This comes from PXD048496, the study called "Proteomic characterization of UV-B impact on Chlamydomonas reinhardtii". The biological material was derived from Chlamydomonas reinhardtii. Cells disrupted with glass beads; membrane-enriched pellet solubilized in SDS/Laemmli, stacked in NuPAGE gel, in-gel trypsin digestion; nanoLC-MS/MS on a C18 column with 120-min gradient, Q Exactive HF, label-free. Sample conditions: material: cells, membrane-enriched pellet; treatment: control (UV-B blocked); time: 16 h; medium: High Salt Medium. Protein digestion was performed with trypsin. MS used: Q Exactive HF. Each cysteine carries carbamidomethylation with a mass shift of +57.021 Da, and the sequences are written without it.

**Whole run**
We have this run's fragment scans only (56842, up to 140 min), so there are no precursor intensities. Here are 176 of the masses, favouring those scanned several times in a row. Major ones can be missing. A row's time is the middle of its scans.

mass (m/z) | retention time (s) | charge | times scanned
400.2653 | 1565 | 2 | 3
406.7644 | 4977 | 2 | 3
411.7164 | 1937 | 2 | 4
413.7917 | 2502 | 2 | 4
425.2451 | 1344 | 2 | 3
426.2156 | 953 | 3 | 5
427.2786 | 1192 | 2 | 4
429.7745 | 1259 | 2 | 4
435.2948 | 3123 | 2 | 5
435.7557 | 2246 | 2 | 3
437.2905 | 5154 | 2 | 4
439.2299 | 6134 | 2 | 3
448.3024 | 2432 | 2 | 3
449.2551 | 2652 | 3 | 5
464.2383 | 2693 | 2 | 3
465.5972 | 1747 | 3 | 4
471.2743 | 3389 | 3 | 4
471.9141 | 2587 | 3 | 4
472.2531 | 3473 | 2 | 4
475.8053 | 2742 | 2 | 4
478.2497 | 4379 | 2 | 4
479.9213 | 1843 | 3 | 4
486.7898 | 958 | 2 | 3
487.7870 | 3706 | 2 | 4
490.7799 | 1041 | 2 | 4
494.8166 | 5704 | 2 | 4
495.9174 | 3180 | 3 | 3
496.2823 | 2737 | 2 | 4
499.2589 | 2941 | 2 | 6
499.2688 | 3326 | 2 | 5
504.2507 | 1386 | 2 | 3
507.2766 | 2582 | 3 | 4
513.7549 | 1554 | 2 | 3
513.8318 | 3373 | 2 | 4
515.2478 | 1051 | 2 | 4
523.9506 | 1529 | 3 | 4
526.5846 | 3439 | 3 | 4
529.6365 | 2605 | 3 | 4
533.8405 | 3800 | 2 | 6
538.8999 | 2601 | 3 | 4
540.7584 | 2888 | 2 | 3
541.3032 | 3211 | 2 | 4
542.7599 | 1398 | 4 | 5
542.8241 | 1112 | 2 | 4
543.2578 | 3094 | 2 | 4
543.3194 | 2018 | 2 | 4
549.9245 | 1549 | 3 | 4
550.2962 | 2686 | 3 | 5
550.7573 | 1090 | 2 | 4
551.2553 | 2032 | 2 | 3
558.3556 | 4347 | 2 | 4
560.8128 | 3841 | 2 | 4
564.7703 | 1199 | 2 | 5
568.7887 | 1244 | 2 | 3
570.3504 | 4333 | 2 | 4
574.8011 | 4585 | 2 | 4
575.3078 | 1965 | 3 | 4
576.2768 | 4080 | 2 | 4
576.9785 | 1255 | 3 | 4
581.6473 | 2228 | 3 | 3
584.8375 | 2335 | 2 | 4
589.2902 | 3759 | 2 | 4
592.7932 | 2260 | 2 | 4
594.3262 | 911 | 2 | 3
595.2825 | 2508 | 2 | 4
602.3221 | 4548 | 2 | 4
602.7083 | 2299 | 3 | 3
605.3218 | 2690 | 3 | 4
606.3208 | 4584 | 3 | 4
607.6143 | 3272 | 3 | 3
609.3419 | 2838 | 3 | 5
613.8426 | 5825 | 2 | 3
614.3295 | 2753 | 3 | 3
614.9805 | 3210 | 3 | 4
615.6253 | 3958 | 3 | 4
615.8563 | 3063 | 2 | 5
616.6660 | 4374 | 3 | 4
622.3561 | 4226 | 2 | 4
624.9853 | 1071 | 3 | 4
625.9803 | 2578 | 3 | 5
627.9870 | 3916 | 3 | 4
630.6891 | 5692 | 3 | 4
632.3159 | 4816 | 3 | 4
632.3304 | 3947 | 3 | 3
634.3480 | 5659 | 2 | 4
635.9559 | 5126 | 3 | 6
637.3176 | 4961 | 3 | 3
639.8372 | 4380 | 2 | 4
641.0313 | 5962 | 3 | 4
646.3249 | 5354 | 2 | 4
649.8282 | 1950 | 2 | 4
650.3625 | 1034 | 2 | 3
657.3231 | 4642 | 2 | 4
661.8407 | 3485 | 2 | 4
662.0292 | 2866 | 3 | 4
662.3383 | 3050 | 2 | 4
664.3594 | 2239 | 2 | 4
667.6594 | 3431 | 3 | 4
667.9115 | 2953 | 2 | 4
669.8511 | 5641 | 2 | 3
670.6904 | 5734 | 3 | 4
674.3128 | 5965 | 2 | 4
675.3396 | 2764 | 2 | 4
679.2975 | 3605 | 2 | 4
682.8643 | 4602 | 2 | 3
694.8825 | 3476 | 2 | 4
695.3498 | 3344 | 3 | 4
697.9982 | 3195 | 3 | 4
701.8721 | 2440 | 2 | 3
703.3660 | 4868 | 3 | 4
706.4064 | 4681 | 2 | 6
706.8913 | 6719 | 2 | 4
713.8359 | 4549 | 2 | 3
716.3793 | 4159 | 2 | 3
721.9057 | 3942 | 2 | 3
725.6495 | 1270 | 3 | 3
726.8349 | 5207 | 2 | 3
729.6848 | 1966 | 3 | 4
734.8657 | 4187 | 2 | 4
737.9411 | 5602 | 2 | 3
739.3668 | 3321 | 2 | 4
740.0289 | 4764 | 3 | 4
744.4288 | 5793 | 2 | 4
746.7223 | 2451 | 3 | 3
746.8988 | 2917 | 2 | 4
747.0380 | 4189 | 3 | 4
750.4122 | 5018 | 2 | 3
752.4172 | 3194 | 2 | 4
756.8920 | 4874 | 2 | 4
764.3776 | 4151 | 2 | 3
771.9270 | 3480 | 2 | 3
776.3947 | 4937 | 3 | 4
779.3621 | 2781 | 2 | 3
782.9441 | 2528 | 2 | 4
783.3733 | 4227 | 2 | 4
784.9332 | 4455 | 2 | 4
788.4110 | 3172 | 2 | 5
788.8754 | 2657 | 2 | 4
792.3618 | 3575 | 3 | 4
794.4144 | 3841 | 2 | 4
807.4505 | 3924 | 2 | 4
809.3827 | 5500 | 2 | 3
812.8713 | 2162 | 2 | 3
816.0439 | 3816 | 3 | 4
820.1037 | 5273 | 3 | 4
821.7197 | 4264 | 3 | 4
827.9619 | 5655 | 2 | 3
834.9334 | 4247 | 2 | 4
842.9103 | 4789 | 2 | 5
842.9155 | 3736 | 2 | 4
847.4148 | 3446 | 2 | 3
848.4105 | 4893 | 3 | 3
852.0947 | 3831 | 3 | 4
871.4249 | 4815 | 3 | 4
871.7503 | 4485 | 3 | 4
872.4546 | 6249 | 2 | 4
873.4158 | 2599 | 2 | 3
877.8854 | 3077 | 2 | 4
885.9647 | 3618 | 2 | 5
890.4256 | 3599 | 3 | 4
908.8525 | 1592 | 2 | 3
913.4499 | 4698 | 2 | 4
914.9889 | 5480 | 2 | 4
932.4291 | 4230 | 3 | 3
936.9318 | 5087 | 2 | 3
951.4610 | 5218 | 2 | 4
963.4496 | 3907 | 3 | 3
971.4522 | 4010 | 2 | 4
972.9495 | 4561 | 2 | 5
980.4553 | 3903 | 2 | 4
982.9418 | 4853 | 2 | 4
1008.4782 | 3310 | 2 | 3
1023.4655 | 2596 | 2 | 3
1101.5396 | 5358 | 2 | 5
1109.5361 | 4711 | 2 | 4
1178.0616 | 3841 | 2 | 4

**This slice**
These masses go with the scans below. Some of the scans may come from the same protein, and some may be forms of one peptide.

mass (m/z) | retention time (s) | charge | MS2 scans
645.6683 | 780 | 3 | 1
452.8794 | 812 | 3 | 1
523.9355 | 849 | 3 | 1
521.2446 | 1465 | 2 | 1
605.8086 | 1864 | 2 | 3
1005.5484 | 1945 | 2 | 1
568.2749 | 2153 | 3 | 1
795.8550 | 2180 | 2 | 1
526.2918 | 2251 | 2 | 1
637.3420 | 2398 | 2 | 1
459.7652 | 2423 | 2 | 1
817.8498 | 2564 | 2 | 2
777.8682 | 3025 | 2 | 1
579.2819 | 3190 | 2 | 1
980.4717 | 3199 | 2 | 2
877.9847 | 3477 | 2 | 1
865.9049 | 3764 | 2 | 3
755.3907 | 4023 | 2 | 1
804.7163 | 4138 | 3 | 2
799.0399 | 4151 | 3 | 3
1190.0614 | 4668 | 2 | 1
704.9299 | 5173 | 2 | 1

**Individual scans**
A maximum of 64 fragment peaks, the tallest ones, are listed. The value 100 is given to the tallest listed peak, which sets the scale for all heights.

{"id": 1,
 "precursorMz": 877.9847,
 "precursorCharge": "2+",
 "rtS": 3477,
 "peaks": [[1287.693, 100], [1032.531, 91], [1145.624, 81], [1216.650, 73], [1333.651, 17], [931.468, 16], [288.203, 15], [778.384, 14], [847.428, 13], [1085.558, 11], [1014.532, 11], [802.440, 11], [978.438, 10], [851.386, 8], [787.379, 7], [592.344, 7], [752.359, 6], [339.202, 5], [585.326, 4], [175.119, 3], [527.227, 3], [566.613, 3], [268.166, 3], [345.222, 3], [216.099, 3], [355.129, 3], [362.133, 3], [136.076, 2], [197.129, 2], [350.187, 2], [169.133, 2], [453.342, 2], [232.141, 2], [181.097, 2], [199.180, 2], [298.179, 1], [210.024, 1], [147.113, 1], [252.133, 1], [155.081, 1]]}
Marked peaks: 169.133 -> internal-PV-CO, 175.119 -> y1, 197.129 -> internal-PV, 232.141 -> y2, 268.166 -> internal-PVA, 339.202 -> internal-PVAA, 345.222 -> y3, 592.344 -> b7-H2O, 802.440 -> y8, 931.468 -> y9, 1014.532 -> y10-H2O, 1032.531 -> y10, 1145.624 -> y11, 1216.650 -> y12, 1287.693 -> y13
Best hit: IGTPVAAITETGAVELGR (firm)

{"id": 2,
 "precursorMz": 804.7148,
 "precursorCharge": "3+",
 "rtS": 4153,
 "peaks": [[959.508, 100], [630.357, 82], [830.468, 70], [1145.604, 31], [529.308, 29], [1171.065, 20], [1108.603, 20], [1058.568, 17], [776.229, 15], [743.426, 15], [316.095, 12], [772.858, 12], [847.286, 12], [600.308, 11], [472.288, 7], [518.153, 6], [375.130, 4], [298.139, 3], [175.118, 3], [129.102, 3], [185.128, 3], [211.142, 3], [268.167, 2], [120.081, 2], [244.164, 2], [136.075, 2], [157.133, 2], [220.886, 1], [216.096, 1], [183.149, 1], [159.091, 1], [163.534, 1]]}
Marked peaks: 120.081 -> Imm-F, 175.118 -> y1, 183.149 -> internal-PI-CO, 211.142 -> internal-PI, 216.096 -> internal-QS, 268.167 -> internal-GPI, 316.095 -> b3-NH3, 472.288 -> y4, 518.153 -> b5-NH3, 529.308 -> y5, 630.357 -> y6, 743.426 -> y7, 776.229 -> b7-NH3, 830.468 -> y8, 847.286 -> b8-NH3, 959.508 -> y9, 1058.568 -> y10, 1145.604 -> y11
Best hit: QGM[Oxidation]SDEEAFKQSVESITGPISR (good)

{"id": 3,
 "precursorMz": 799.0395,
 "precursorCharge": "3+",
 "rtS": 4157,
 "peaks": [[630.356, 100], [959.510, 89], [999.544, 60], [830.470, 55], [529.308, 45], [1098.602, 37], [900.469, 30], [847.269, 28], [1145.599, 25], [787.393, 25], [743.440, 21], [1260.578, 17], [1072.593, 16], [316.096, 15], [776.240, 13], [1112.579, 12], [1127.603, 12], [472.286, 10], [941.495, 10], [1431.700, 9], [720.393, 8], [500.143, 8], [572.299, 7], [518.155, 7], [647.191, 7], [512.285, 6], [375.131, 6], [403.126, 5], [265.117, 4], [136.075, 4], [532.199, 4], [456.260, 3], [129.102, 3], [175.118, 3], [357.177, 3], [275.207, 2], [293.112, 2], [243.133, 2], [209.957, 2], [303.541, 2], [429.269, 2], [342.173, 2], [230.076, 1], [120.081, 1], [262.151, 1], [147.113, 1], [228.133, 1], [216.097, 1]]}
Relative to scan 2, the neutral mass is about 17.03 Da lighter. Recurring here: scan 2's y1, y4, y5, y6, y7, y8, y9 and y11.
Marked peaks: 120.081 -> Imm-F, 175.118 -> y1, 216.097 -> internal-QS, 228.133 -> y4-NH3(2+), 262.151 -> y2, 316.096 -> b3, 375.131 -> a4, 403.126 -> b4, 472.286 -> y4, 500.143 -> b5-H2O, 512.285 -> y5-NH3, 518.155 -> b5, 529.308 -> y5, 630.356 -> y6, 647.191 -> b6, 743.440 -> y7, 776.240 -> b7, 830.470 -> y8, 847.269 -> b8, 941.495 -> y9-H2O, 959.510 -> y9, 1127.603 -> y11-H2O, 1145.599 -> y11
Best hit: [Gln->pyro-Glu]-QGM[Oxidation]SDEEAFKQSVESITGPISR (firm)

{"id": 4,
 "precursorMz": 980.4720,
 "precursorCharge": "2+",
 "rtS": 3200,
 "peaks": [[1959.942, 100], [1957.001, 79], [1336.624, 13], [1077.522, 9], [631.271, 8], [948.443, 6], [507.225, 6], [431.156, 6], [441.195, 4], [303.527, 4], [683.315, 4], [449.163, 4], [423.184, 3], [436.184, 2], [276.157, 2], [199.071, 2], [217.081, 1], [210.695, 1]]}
Marked peaks: 276.157 -> y2, 423.184 -> b4-H2O, 436.184 -> y3, 441.195 -> b4, 507.225 -> y4, 683.315 -> b6, 1077.522 -> y9, 1336.624 -> b12-H2O
Best hit: [Gln->pyro-Glu]-QLSELEAEDRLSVACEK (good)

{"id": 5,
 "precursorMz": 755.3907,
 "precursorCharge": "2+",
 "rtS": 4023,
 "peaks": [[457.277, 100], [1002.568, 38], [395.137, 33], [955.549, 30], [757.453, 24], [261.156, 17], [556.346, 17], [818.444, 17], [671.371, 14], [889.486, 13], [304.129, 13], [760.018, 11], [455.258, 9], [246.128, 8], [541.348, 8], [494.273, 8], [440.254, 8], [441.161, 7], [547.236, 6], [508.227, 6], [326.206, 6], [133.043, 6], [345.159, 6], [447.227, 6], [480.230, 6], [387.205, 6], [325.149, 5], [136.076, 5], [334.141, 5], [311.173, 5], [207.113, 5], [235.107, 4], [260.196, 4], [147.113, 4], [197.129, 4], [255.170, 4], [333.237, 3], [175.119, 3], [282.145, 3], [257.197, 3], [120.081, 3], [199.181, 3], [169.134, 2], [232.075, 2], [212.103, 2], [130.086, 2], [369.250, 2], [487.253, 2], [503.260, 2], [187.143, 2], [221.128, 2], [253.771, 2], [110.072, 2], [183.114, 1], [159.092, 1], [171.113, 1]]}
Marked peaks: 120.081 -> Imm-F, 130.086 -> y1-NH3, 133.043 -> Imm-C(cam), 136.076 -> Imm-Y, 147.113 -> y1, 169.134 -> internal-VP-CO, 197.129 -> internal-VP, 207.113 -> a2, 232.075 -> internal-AC, 235.107 -> b2, 261.156 -> y2, 311.173 -> internal-PVN, 334.141 -> internal-AFD, 345.159 -> internal-ACI, 387.205 -> internal-CIL, 395.137 -> b3, 440.254 -> y4-NH3, 447.227 -> internal-LAFD, 457.277 -> y4, 480.230 -> a4, 508.227 -> b4, 556.346 -> y5, 671.371 -> y6, 818.444 -> y7, 889.486 -> y8, 1002.568 -> y9
Best hit: YACILAFDVPVNK (firm)

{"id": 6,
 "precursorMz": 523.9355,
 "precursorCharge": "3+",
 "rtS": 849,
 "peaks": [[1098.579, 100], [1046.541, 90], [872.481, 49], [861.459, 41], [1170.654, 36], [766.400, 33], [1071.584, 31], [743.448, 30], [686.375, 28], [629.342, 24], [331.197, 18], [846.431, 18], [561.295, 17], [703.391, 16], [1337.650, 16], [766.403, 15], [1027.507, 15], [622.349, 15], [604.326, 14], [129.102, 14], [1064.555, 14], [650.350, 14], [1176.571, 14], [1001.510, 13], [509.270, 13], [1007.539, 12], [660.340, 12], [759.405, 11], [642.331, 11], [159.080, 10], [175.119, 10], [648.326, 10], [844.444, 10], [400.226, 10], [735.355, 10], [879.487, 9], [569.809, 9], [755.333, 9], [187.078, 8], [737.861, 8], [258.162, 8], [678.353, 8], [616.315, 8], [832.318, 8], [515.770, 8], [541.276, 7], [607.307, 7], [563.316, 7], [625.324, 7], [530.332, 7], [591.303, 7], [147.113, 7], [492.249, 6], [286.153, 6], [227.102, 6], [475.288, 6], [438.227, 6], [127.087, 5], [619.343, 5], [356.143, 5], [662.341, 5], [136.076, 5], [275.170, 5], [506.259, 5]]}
Marked peaks: 129.102 -> y1-H2O, 147.113 -> y1, 258.162 -> a2, 286.153 -> b2, 331.197 -> y3, 356.143 -> internal-PEE, 530.332 -> y5, 541.276 -> y11-NH3(2+), 607.307 -> y12(2+), 743.448 -> y8, 872.481 -> y9, 1098.579 -> y11
Best hit: VWADPEEGGVAKPSK (firm)
Likely interfering peptide: MREIVHIQGGQCGNQIGAK [z=4] - 275.170 -> y3, 629.342 -> b5, 766.403 -> b6, 879.487 -> b7, 1007.539 -> b8

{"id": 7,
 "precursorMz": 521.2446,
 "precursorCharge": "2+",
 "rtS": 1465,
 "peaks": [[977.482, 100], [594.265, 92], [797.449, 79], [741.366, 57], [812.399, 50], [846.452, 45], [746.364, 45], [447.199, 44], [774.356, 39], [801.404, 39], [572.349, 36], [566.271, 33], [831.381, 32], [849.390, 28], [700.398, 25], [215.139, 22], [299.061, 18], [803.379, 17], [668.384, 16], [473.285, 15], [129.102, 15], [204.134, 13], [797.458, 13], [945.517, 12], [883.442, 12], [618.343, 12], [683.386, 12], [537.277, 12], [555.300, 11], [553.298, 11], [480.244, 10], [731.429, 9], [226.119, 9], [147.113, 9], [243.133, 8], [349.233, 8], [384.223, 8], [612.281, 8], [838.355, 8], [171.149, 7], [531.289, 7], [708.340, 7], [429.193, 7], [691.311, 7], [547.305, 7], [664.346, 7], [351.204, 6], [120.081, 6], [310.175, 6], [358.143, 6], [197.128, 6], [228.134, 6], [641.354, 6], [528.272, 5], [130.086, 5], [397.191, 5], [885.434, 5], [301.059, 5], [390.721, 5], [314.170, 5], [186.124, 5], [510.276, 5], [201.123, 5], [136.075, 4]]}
Marked peaks: 120.081 -> Imm-F, 129.102 -> y1-H2O, 130.086 -> y1-NH3, 147.113 -> y1, 186.124 -> y2-H2O, 204.134 -> y2, 384.223 -> y4-CH4SO, 447.199 -> b3, 531.289 -> y5-CH4SO, 566.271 -> a4, 594.265 -> b4, 774.356 -> b6-CH4SO, 831.381 -> b7-CH4SO, 838.355 -> b6, 849.390 -> y7-NH3
Best hit: [Formyl]-FDRFPM[Oxidation]GK (good)

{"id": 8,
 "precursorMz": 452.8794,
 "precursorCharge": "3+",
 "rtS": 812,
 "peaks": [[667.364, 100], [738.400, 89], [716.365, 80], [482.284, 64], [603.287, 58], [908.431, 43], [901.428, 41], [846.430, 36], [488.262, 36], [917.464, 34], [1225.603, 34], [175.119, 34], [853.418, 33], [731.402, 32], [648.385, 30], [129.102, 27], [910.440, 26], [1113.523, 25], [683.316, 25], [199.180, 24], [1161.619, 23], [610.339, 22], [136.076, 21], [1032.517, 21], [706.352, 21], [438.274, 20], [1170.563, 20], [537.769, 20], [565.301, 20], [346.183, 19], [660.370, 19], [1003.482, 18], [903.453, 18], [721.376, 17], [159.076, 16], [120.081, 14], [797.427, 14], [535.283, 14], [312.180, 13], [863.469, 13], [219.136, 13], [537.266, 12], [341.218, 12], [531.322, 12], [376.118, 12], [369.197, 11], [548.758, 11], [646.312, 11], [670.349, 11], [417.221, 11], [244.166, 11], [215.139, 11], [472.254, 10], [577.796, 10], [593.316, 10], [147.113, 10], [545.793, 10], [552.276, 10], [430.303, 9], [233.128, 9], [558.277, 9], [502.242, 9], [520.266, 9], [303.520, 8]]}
Marked peaks: 136.076 -> Imm-Y, 159.076 -> a2, 175.119 -> y1, 346.183 -> y4, 417.221 -> y5, 488.262 -> y6, 537.266 -> y11(2+), 603.287 -> y7, 683.316 -> internal-PYGHLD, 716.365 -> y8, 853.418 -> y9, 910.440 -> y10, 1170.563 -> y12
Best hit: DAPYGHLDAAGGGR (firm)

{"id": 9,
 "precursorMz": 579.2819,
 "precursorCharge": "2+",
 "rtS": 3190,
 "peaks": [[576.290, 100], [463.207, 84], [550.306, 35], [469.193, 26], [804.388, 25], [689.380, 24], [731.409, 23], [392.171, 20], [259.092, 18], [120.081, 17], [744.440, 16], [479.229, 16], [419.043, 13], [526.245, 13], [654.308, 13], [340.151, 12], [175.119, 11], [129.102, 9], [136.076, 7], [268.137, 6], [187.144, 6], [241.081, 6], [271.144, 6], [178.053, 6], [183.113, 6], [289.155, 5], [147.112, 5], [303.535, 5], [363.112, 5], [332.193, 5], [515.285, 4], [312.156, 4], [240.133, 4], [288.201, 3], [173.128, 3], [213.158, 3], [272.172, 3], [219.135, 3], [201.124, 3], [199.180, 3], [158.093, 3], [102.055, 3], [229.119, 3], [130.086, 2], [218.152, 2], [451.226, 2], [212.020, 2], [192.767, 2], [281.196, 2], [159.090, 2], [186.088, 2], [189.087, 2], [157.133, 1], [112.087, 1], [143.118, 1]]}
Marked peaks: 102.055 -> Imm-E, 112.087 -> Imm-R-NH3, 158.093 -> y1-NH3, 175.119 -> y1, 183.113 -> a2, 201.124 -> internal-VE-CO, 229.119 -> internal-VE, 241.081 -> internal-EE-H2O, 259.092 -> internal-EE, 312.156 -> a3, 340.151 -> b3, 392.171 -> y3, 463.207 -> y4, 469.193 -> b4, 576.290 -> y5, 689.380 -> y6
Best hit: [Gln->pyro-Glu]-QVEELIAGCR (firm)

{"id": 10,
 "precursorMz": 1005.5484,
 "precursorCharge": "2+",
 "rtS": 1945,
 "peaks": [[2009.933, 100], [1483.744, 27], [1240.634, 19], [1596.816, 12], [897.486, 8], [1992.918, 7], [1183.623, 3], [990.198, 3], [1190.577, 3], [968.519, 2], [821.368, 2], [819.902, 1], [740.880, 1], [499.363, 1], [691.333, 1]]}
Marked peaks: 897.486 -> y8, 968.519 -> y9, 1183.623 -> y11, 1240.634 -> y12, 1483.744 -> y14, 1596.816 -> y15
Best hit: KVSVIGWGSQAPAQAQNLR (good)

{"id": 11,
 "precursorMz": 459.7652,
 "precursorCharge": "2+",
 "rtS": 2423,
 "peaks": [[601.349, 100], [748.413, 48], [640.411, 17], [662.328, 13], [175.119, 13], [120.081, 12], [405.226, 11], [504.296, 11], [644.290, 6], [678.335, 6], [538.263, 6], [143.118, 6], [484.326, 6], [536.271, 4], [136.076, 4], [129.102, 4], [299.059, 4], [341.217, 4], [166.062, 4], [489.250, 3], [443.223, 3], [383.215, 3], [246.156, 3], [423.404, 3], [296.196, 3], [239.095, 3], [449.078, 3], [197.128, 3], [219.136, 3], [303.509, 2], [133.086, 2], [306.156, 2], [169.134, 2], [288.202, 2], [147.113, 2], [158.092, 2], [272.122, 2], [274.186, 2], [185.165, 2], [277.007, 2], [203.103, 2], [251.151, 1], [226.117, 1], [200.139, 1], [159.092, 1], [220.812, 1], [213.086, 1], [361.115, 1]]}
Marked peaks: 120.081 -> Imm-F, 143.118 -> a2, 158.092 -> y1-NH3, 169.134 -> internal-PV-CO, 175.119 -> y1, 197.128 -> internal-PV, 296.196 -> internal-PVV, 306.156 -> y2, 405.226 -> y3, 504.296 -> y4, 601.349 -> y5, 748.413 -> y6
Best hit: AVFPVVMR (firm)

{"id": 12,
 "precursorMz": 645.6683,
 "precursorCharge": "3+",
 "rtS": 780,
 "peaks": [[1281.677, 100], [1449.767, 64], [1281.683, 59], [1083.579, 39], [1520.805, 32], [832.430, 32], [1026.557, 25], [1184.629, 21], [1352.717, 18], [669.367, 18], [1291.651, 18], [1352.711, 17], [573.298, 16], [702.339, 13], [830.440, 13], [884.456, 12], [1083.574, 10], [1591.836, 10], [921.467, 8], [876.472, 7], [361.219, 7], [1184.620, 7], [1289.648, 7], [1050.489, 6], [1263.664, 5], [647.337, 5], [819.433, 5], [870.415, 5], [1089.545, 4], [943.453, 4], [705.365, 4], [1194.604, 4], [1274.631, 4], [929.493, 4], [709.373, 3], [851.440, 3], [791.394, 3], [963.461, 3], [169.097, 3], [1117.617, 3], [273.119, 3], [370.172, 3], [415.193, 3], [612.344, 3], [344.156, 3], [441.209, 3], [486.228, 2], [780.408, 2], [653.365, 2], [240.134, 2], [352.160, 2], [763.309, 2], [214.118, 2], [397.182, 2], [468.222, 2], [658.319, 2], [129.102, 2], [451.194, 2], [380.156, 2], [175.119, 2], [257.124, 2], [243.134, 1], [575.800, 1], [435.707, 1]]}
Marked peaks: 169.097 -> internal-AP, 175.119 -> y1, 214.118 -> internal-AAA, 240.134 -> internal-AAP, 257.124 -> internal-NAA, 273.119 -> b3, 344.156 -> b4, 361.219 -> y3, 397.182 -> b5-H2O, 415.193 -> b5, 468.222 -> b6-H2O, 486.228 -> b6, 573.298 -> y5, 702.339 -> y6, 830.440 -> y7, 1026.557 -> y9, 1083.579 -> y10, 1184.629 -> y11, 1263.664 -> y12-H2O, 1281.677 -> y12, 1352.717 -> y13, 1449.767 -> y14, 1520.805 -> y15, 1591.836 -> y16
Best hit: GTNAAAPAPTGPVKEPDSVR (firm)

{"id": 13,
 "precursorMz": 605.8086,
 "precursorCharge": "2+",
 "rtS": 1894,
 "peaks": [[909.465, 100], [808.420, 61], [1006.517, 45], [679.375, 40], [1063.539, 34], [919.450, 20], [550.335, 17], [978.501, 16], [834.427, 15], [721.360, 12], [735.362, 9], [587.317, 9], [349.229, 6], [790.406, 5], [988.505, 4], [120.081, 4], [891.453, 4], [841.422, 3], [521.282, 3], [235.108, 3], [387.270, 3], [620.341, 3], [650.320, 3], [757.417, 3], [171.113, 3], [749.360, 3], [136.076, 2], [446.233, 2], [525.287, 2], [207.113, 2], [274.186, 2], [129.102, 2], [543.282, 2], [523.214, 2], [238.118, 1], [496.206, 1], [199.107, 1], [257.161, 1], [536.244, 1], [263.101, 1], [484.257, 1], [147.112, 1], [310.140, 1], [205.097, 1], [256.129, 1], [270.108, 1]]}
Marked peaks: 120.081 -> Imm-F, 136.076 -> Imm-Y, 171.113 -> internal-PT-CO, 199.107 -> internal-PT, 205.097 -> b2, 238.118 -> internal-GPT-H2O, 256.129 -> internal-GPT, 257.161 -> y2-NH3, 274.186 -> y2, 387.270 -> y3, 446.233 -> y7-H2O(2+), 550.335 -> y4, 679.375 -> y5, 790.406 -> y6-H2O, 808.420 -> y6, 891.453 -> y7-H2O, 909.465 -> y7, 988.505 -> y8-H2O, 1006.517 -> y8, 1063.539 -> y9
Best hit: FGPTEEYIVR (firm)

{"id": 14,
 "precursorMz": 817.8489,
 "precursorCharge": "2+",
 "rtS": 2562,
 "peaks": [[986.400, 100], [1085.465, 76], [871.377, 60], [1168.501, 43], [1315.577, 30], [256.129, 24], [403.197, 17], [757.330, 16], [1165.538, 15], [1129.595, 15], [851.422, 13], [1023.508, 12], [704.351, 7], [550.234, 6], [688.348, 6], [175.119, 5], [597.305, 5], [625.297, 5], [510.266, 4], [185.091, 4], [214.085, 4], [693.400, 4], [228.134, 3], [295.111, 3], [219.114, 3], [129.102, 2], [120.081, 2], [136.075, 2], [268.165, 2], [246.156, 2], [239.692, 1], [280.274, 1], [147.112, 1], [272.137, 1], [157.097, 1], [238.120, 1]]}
Marked peaks: 120.081 -> Imm-F, 136.075 -> Imm-Y, 157.097 -> a2, 175.119 -> y1, 185.091 -> b2, 219.114 -> internal-AF, 228.134 -> a3, 238.120 -> b3-H2O, 246.156 -> y2, 256.129 -> b3, 295.111 -> internal-FM[Oxidation], 403.197 -> b4, 510.266 -> y4, 550.234 -> b5, 597.305 -> y5, 757.330 -> y6, 871.377 -> y7, 986.400 -> y8, 1085.465 -> y9, 1168.501 -> y10-CH4SO, 1315.577 -> y11-CH4SO
Best hit: [Formyl]-GVAFM[Oxidation]VDNCSYTAR (good)

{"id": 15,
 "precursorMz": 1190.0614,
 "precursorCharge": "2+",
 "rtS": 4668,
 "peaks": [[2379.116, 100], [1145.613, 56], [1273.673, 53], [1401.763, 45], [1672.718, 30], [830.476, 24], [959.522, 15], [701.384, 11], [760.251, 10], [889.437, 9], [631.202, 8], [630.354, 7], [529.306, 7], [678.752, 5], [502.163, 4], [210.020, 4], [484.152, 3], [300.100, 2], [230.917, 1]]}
Relative to scan 3, this peptide measures about 15.99 Da lighter. Shared peaks include that scan's y5, y6, y8, y9 and y11. Shifted by that mass: scan 3's b3 to 300.100, b5 to 502.163, b6 to 631.202, b7 to 760.251.
Marked peaks: 300.100 -> b3, 484.152 -> b5-H2O, 502.163 -> b5, 529.306 -> y5, 630.354 -> y6, 631.202 -> b6, 701.384 -> y13(2+), 760.251 -> b7, 830.476 -> y8, 959.522 -> y9, 1145.613 -> y11, 1273.673 -> y12, 1401.763 -> y13, 2379.116 -> p
Best hit: [Gln->pyro-Glu]-QGMSDEEAFKQSVESITGPISR (firm)

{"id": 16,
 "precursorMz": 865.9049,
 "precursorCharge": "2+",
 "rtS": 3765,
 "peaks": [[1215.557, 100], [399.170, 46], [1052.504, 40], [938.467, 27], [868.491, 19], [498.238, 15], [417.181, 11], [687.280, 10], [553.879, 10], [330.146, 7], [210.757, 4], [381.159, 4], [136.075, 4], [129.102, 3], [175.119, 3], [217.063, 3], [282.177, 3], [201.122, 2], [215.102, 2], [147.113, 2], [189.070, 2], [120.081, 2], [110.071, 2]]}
Marked peaks: 120.081 -> Imm-F, 129.102 -> y1-H2O, 136.075 -> Imm-Y, 147.113 -> y1, 189.070 -> a2, 201.122 -> internal-LS, 217.063 -> b2, 330.146 -> b3, 399.170 -> b4-H2O, 417.181 -> b4, 498.238 -> b5-H2O, 938.467 -> y8, 1052.504 -> y9, 1215.557 -> y10
Best hit: [Formyl]-GMLSVYNSFNEADKK (good)

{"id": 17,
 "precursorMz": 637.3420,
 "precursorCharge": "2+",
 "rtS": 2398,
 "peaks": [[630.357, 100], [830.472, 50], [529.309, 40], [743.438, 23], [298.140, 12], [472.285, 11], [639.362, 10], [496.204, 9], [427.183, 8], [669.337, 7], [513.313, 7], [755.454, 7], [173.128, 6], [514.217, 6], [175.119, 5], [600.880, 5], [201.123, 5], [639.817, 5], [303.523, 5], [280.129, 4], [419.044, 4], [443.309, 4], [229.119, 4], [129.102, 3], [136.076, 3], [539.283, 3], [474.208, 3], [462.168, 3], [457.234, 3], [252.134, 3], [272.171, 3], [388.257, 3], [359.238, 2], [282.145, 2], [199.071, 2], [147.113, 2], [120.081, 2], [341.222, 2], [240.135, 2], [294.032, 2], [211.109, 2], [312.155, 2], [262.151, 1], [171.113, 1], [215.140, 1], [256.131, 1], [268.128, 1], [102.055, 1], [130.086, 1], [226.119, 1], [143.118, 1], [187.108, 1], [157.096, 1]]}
Against scan 15, this peptide measures about 1105.44 Da lighter. Recurring here: scan 15's y5, y6 and y8.
Marked peaks: 102.055 -> Imm-E, 173.128 -> internal-SI-CO, 175.119 -> y1, 187.108 -> internal-SV, 199.071 -> b2-NH3, 201.123 -> internal-SI, 211.109 -> internal-VE-H2O, 215.140 -> internal-IT, 229.119 -> internal-VE, 256.131 -> internal-TGP, 262.151 -> y2, 298.140 -> b3-NH3, 427.183 -> b4-NH3, 472.285 -> y4, 514.217 -> b5-NH3, 529.309 -> y5, 630.357 -> y6, 743.438 -> y7, 830.472 -> y8
Best hit: QSVESITGPISR (firm)

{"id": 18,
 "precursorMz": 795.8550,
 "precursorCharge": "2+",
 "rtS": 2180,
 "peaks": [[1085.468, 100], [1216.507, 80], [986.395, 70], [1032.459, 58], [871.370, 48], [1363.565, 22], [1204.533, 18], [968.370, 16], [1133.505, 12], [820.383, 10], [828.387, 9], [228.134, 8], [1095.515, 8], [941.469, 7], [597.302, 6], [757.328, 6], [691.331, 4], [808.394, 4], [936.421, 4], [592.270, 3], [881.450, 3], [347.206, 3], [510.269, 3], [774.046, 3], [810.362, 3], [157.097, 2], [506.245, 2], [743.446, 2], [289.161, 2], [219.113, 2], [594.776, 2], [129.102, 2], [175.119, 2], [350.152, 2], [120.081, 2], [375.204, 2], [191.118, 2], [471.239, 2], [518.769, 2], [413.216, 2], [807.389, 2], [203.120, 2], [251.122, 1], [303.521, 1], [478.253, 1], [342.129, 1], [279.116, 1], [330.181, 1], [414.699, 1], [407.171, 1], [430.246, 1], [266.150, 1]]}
Relative to scan 14, the neutral mass is about 43.99 Da lighter. Shared peaks include scan 14's y1, y4, y5, y6, y7, y8 and y9. Shifted by that mass: scan 14's b5 to 506.245.
Marked peaks: 120.081 -> Imm-F, 129.102 -> a2, 157.097 -> b2, 175.119 -> y1, 191.118 -> internal-AF-CO, 219.113 -> internal-AF, 228.134 -> b3, 251.122 -> internal-FM-CO, 279.116 -> internal-FM, 330.181 -> y3-NH3, 347.206 -> y3, 350.152 -> internal-AFM, 375.204 -> b4, 506.245 -> b5, 510.269 -> y4, 597.302 -> y5, 757.328 -> y6, 871.370 -> y7, 968.370 -> y8-H2O, 986.395 -> y8, 1085.468 -> y9, 1216.507 -> y10, 1363.565 -> y11
Best hit: GVAFMVDNCSYTAR (firm)

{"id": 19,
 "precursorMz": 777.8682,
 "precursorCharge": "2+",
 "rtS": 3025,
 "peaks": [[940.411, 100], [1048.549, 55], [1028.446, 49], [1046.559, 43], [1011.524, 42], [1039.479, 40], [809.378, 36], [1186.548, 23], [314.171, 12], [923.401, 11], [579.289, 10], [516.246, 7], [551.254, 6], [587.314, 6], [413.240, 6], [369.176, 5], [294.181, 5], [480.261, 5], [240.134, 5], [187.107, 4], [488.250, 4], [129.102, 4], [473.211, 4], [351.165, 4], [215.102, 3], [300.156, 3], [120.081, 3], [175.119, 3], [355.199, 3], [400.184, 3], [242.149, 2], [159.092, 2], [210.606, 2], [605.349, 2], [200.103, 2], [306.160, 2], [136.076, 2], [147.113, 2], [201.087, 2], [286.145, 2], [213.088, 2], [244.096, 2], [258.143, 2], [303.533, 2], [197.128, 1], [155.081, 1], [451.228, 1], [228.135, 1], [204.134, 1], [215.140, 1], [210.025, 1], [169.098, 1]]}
Marked peaks: 120.081 -> Imm-F, 175.119 -> y1, 240.134 -> b2, 258.143 -> internal-KE, 351.165 -> b3-H2O, 369.176 -> b3, 488.250 -> a4, 516.246 -> b4, 579.289 -> y4, 809.378 -> y6, 923.401 -> y7-NH3, 940.411 -> y7, 1039.479 -> y8, 1186.548 -> y9
Best hit: [Gln->pyro-Glu]-QKEFVMTEFEQR (firm)

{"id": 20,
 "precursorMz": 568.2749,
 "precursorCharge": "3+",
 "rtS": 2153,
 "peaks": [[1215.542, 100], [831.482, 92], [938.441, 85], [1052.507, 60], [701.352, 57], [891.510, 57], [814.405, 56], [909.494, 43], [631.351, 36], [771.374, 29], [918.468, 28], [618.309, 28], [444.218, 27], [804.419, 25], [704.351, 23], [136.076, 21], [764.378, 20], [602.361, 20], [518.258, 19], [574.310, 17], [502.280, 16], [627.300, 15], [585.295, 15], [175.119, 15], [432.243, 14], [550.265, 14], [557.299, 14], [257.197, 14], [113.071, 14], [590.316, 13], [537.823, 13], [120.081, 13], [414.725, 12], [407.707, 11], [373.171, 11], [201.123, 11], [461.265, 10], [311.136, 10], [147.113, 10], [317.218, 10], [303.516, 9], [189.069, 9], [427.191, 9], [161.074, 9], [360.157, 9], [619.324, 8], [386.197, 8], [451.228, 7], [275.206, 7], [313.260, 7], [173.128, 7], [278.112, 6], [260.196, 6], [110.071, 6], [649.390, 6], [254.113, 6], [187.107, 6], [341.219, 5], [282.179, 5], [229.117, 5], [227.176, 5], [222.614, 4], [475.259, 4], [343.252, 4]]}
Compared with scan 16, this peptide measures about 27.99 Da lighter. Shared peaks include that scan's y1, y9 and y10. Moved by the same mass: scan 16's b2 to 189.069.
Marked peaks: 120.081 -> Imm-F, 136.076 -> Imm-Y, 147.113 -> y1, 161.074 -> a2, 187.107 -> y3-NH3(2+), 189.069 -> b2, 257.197 -> y2-H2O, 275.206 -> y2, 461.265 -> y4, 590.316 -> y5, 704.351 -> y6, 814.405 -> y14-H2O(2+), 938.441 -> y8, 1052.507 -> y9, 1215.542 -> y10
Best hit: GMLSVYNSFNEADKK (firm)

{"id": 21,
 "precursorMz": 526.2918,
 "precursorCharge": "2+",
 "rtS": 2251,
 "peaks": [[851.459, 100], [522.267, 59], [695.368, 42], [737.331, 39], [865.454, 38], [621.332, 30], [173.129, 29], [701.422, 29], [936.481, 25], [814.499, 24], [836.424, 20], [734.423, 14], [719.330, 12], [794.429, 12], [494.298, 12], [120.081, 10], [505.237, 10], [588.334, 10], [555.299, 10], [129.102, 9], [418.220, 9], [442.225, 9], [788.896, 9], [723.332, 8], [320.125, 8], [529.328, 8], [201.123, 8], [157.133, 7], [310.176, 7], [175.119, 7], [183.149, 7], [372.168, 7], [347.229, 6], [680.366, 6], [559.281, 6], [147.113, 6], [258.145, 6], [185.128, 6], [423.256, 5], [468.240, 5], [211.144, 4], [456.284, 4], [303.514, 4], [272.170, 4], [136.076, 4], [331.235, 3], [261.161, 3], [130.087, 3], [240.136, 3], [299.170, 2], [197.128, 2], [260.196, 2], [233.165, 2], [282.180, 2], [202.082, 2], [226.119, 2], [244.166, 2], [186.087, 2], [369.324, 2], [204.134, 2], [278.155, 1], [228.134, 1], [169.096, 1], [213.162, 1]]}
Marked peaks: 120.081 -> Imm-F, 129.102 -> y1-H2O, 130.087 -> y1-NH3, 147.113 -> y1, 173.129 -> a2, 201.123 -> b2, 240.136 -> b3-H2O, 258.145 -> b3, 260.196 -> y2, 347.229 -> y3, 494.298 -> y4, 695.368 -> y6, 794.429 -> y7, 851.459 -> y8
Best hit: SLGVSNFSLK (firm)

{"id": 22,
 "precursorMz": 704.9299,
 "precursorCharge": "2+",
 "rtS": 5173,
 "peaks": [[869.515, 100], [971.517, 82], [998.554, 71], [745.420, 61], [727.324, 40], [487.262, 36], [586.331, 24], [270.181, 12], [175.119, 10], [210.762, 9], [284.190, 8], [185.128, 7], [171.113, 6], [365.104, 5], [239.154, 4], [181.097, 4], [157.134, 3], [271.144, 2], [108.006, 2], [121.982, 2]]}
Marked peaks: 157.134 -> a2, 171.113 -> internal-GL, 175.119 -> y1, 185.128 -> b2, 487.262 -> y4, 586.331 -> y5, 869.515 -> y8, 998.554 -> y9
Best hit: ALLLEGLLVPQSR (firm)

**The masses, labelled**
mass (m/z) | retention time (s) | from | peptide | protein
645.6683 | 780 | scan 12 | GTNAAAPAPTGPVKEPDSVR | NADP-dependent oxidoreductase domain-containing protein (A0A2K3D9Z5)
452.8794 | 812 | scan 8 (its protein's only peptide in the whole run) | DAPYGHLDAAGGGR | MHD domain-containing protein (A0A2K3E3P6) (rests on one peptide)
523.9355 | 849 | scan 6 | VWADPEEGGVAKPSK | NADP-dependent oxidoreductase domain-containing protein (A0A2K3D9Z5)
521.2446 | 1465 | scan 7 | [Formyl]-FDRFPM[Oxidation]GK | Acetohydroxy-acid reductoisomerase (A8IAT4)
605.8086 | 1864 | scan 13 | FGPTEEYIVR | Acetohydroxy-acid reductoisomerase (A8IAT4)
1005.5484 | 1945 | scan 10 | KVSVIGWGSQAPAQAQNLR | Acetohydroxy-acid reductoisomerase (A8IAT4)
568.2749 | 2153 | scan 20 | GMLSVYNSFNEADKK | Acetohydroxy-acid reductoisomerase (A8IAT4)
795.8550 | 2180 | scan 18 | GVAFMVDNCSYTAR | Acetohydroxy-acid reductoisomerase (A8IAT4)
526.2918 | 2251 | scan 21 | SLGVSNFSLK | NADP-dependent oxidoreductase domain-containing protein (A0A2K3D9Z5)
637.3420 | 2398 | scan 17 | QSVESITGPISR | Acetohydroxy-acid reductoisomerase (A8IAT4)
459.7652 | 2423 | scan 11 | AVFPVVMR | Eukaryotic translation initiation factor 5B (A0A2K3E0D8)
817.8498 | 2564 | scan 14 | [Formyl]-GVAFM[Oxidation]VDNCSYTAR | Acetohydroxy-acid reductoisomerase (A8IAT4)
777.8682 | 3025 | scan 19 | [Gln->pyro-Glu]-QKEFVMTEFEQR | Eukaryotic translation initiation factor 5B (A0A2K3E0D8)
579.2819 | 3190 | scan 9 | [Gln->pyro-Glu]-QVEELIAGCR | NADP-dependent oxidoreductase domain-containing protein (A0A2K3D9Z5)
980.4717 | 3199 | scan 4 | [Gln->pyro-Glu]-QLSELEAEDRLSVACEK | Protein translocase subunit SecA (A0A2K3D3X9)
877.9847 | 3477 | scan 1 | IGTPVAAITETGAVELGR | Eukaryotic translation initiation factor 5B (A0A2K3E0D8)
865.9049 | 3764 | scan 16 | [Formyl]-GMLSVYNSFNEADKK | Acetohydroxy-acid reductoisomerase (A8IAT4)
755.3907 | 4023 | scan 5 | YACILAFDVPVNK | Eukaryotic translation initiation factor 5B (A0A2K3E0D8)
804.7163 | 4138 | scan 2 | QGM[Oxidation]SDEEAFKQSVESITGPISR | Acetohydroxy-acid reductoisomerase (A8IAT4)
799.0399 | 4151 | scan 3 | [Gln->pyro-Glu]-QGM[Oxidation]SDEEAFKQSVESITGPISR | Acetohydroxy-acid reductoisomerase (A8IAT4)
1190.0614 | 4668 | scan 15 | [Gln->pyro-Glu]-QGMSDEEAFKQSVESITGPISR | Acetohydroxy-acid reductoisomerase (A8IAT4)
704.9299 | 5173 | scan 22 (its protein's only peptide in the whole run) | ALLLEGLLVPQSR | Protein kinase domain-containing protein (A0A2K3D542) (rests on one peptide)

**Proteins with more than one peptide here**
- Scans 1, 5, 11 and 19: 4 peptides of Eukaryotic translation initiation factor 5B (CHLRE_02g078100v5, A0A2K3E0D8). These scans cover residues 1212-1223, 1468-1480, 1525-1532 and 1558-1575 of its 1659 residues.
- Scans 2, 3, 7, 10, 13, 14, 15, 16, 17, 18 and 20: 7 peptides of Acetohydroxy-acid reductoisomerase (CHLRE_10g434750v5, A8IAT4). These scans cover residues 56-65, 83-101, 297-318, 324-338, 378-385 and 458-471 of its 555 residues.
- Scans 6, 9, 12 and 21: 4 peptides of NADP-dependent oxidoreductase domain-containing protein (CHLRE_10g432900v5, A0A2K3D9Z5). These scans cover residues 90-109, 249-268 and 393-407 of its 411 residues.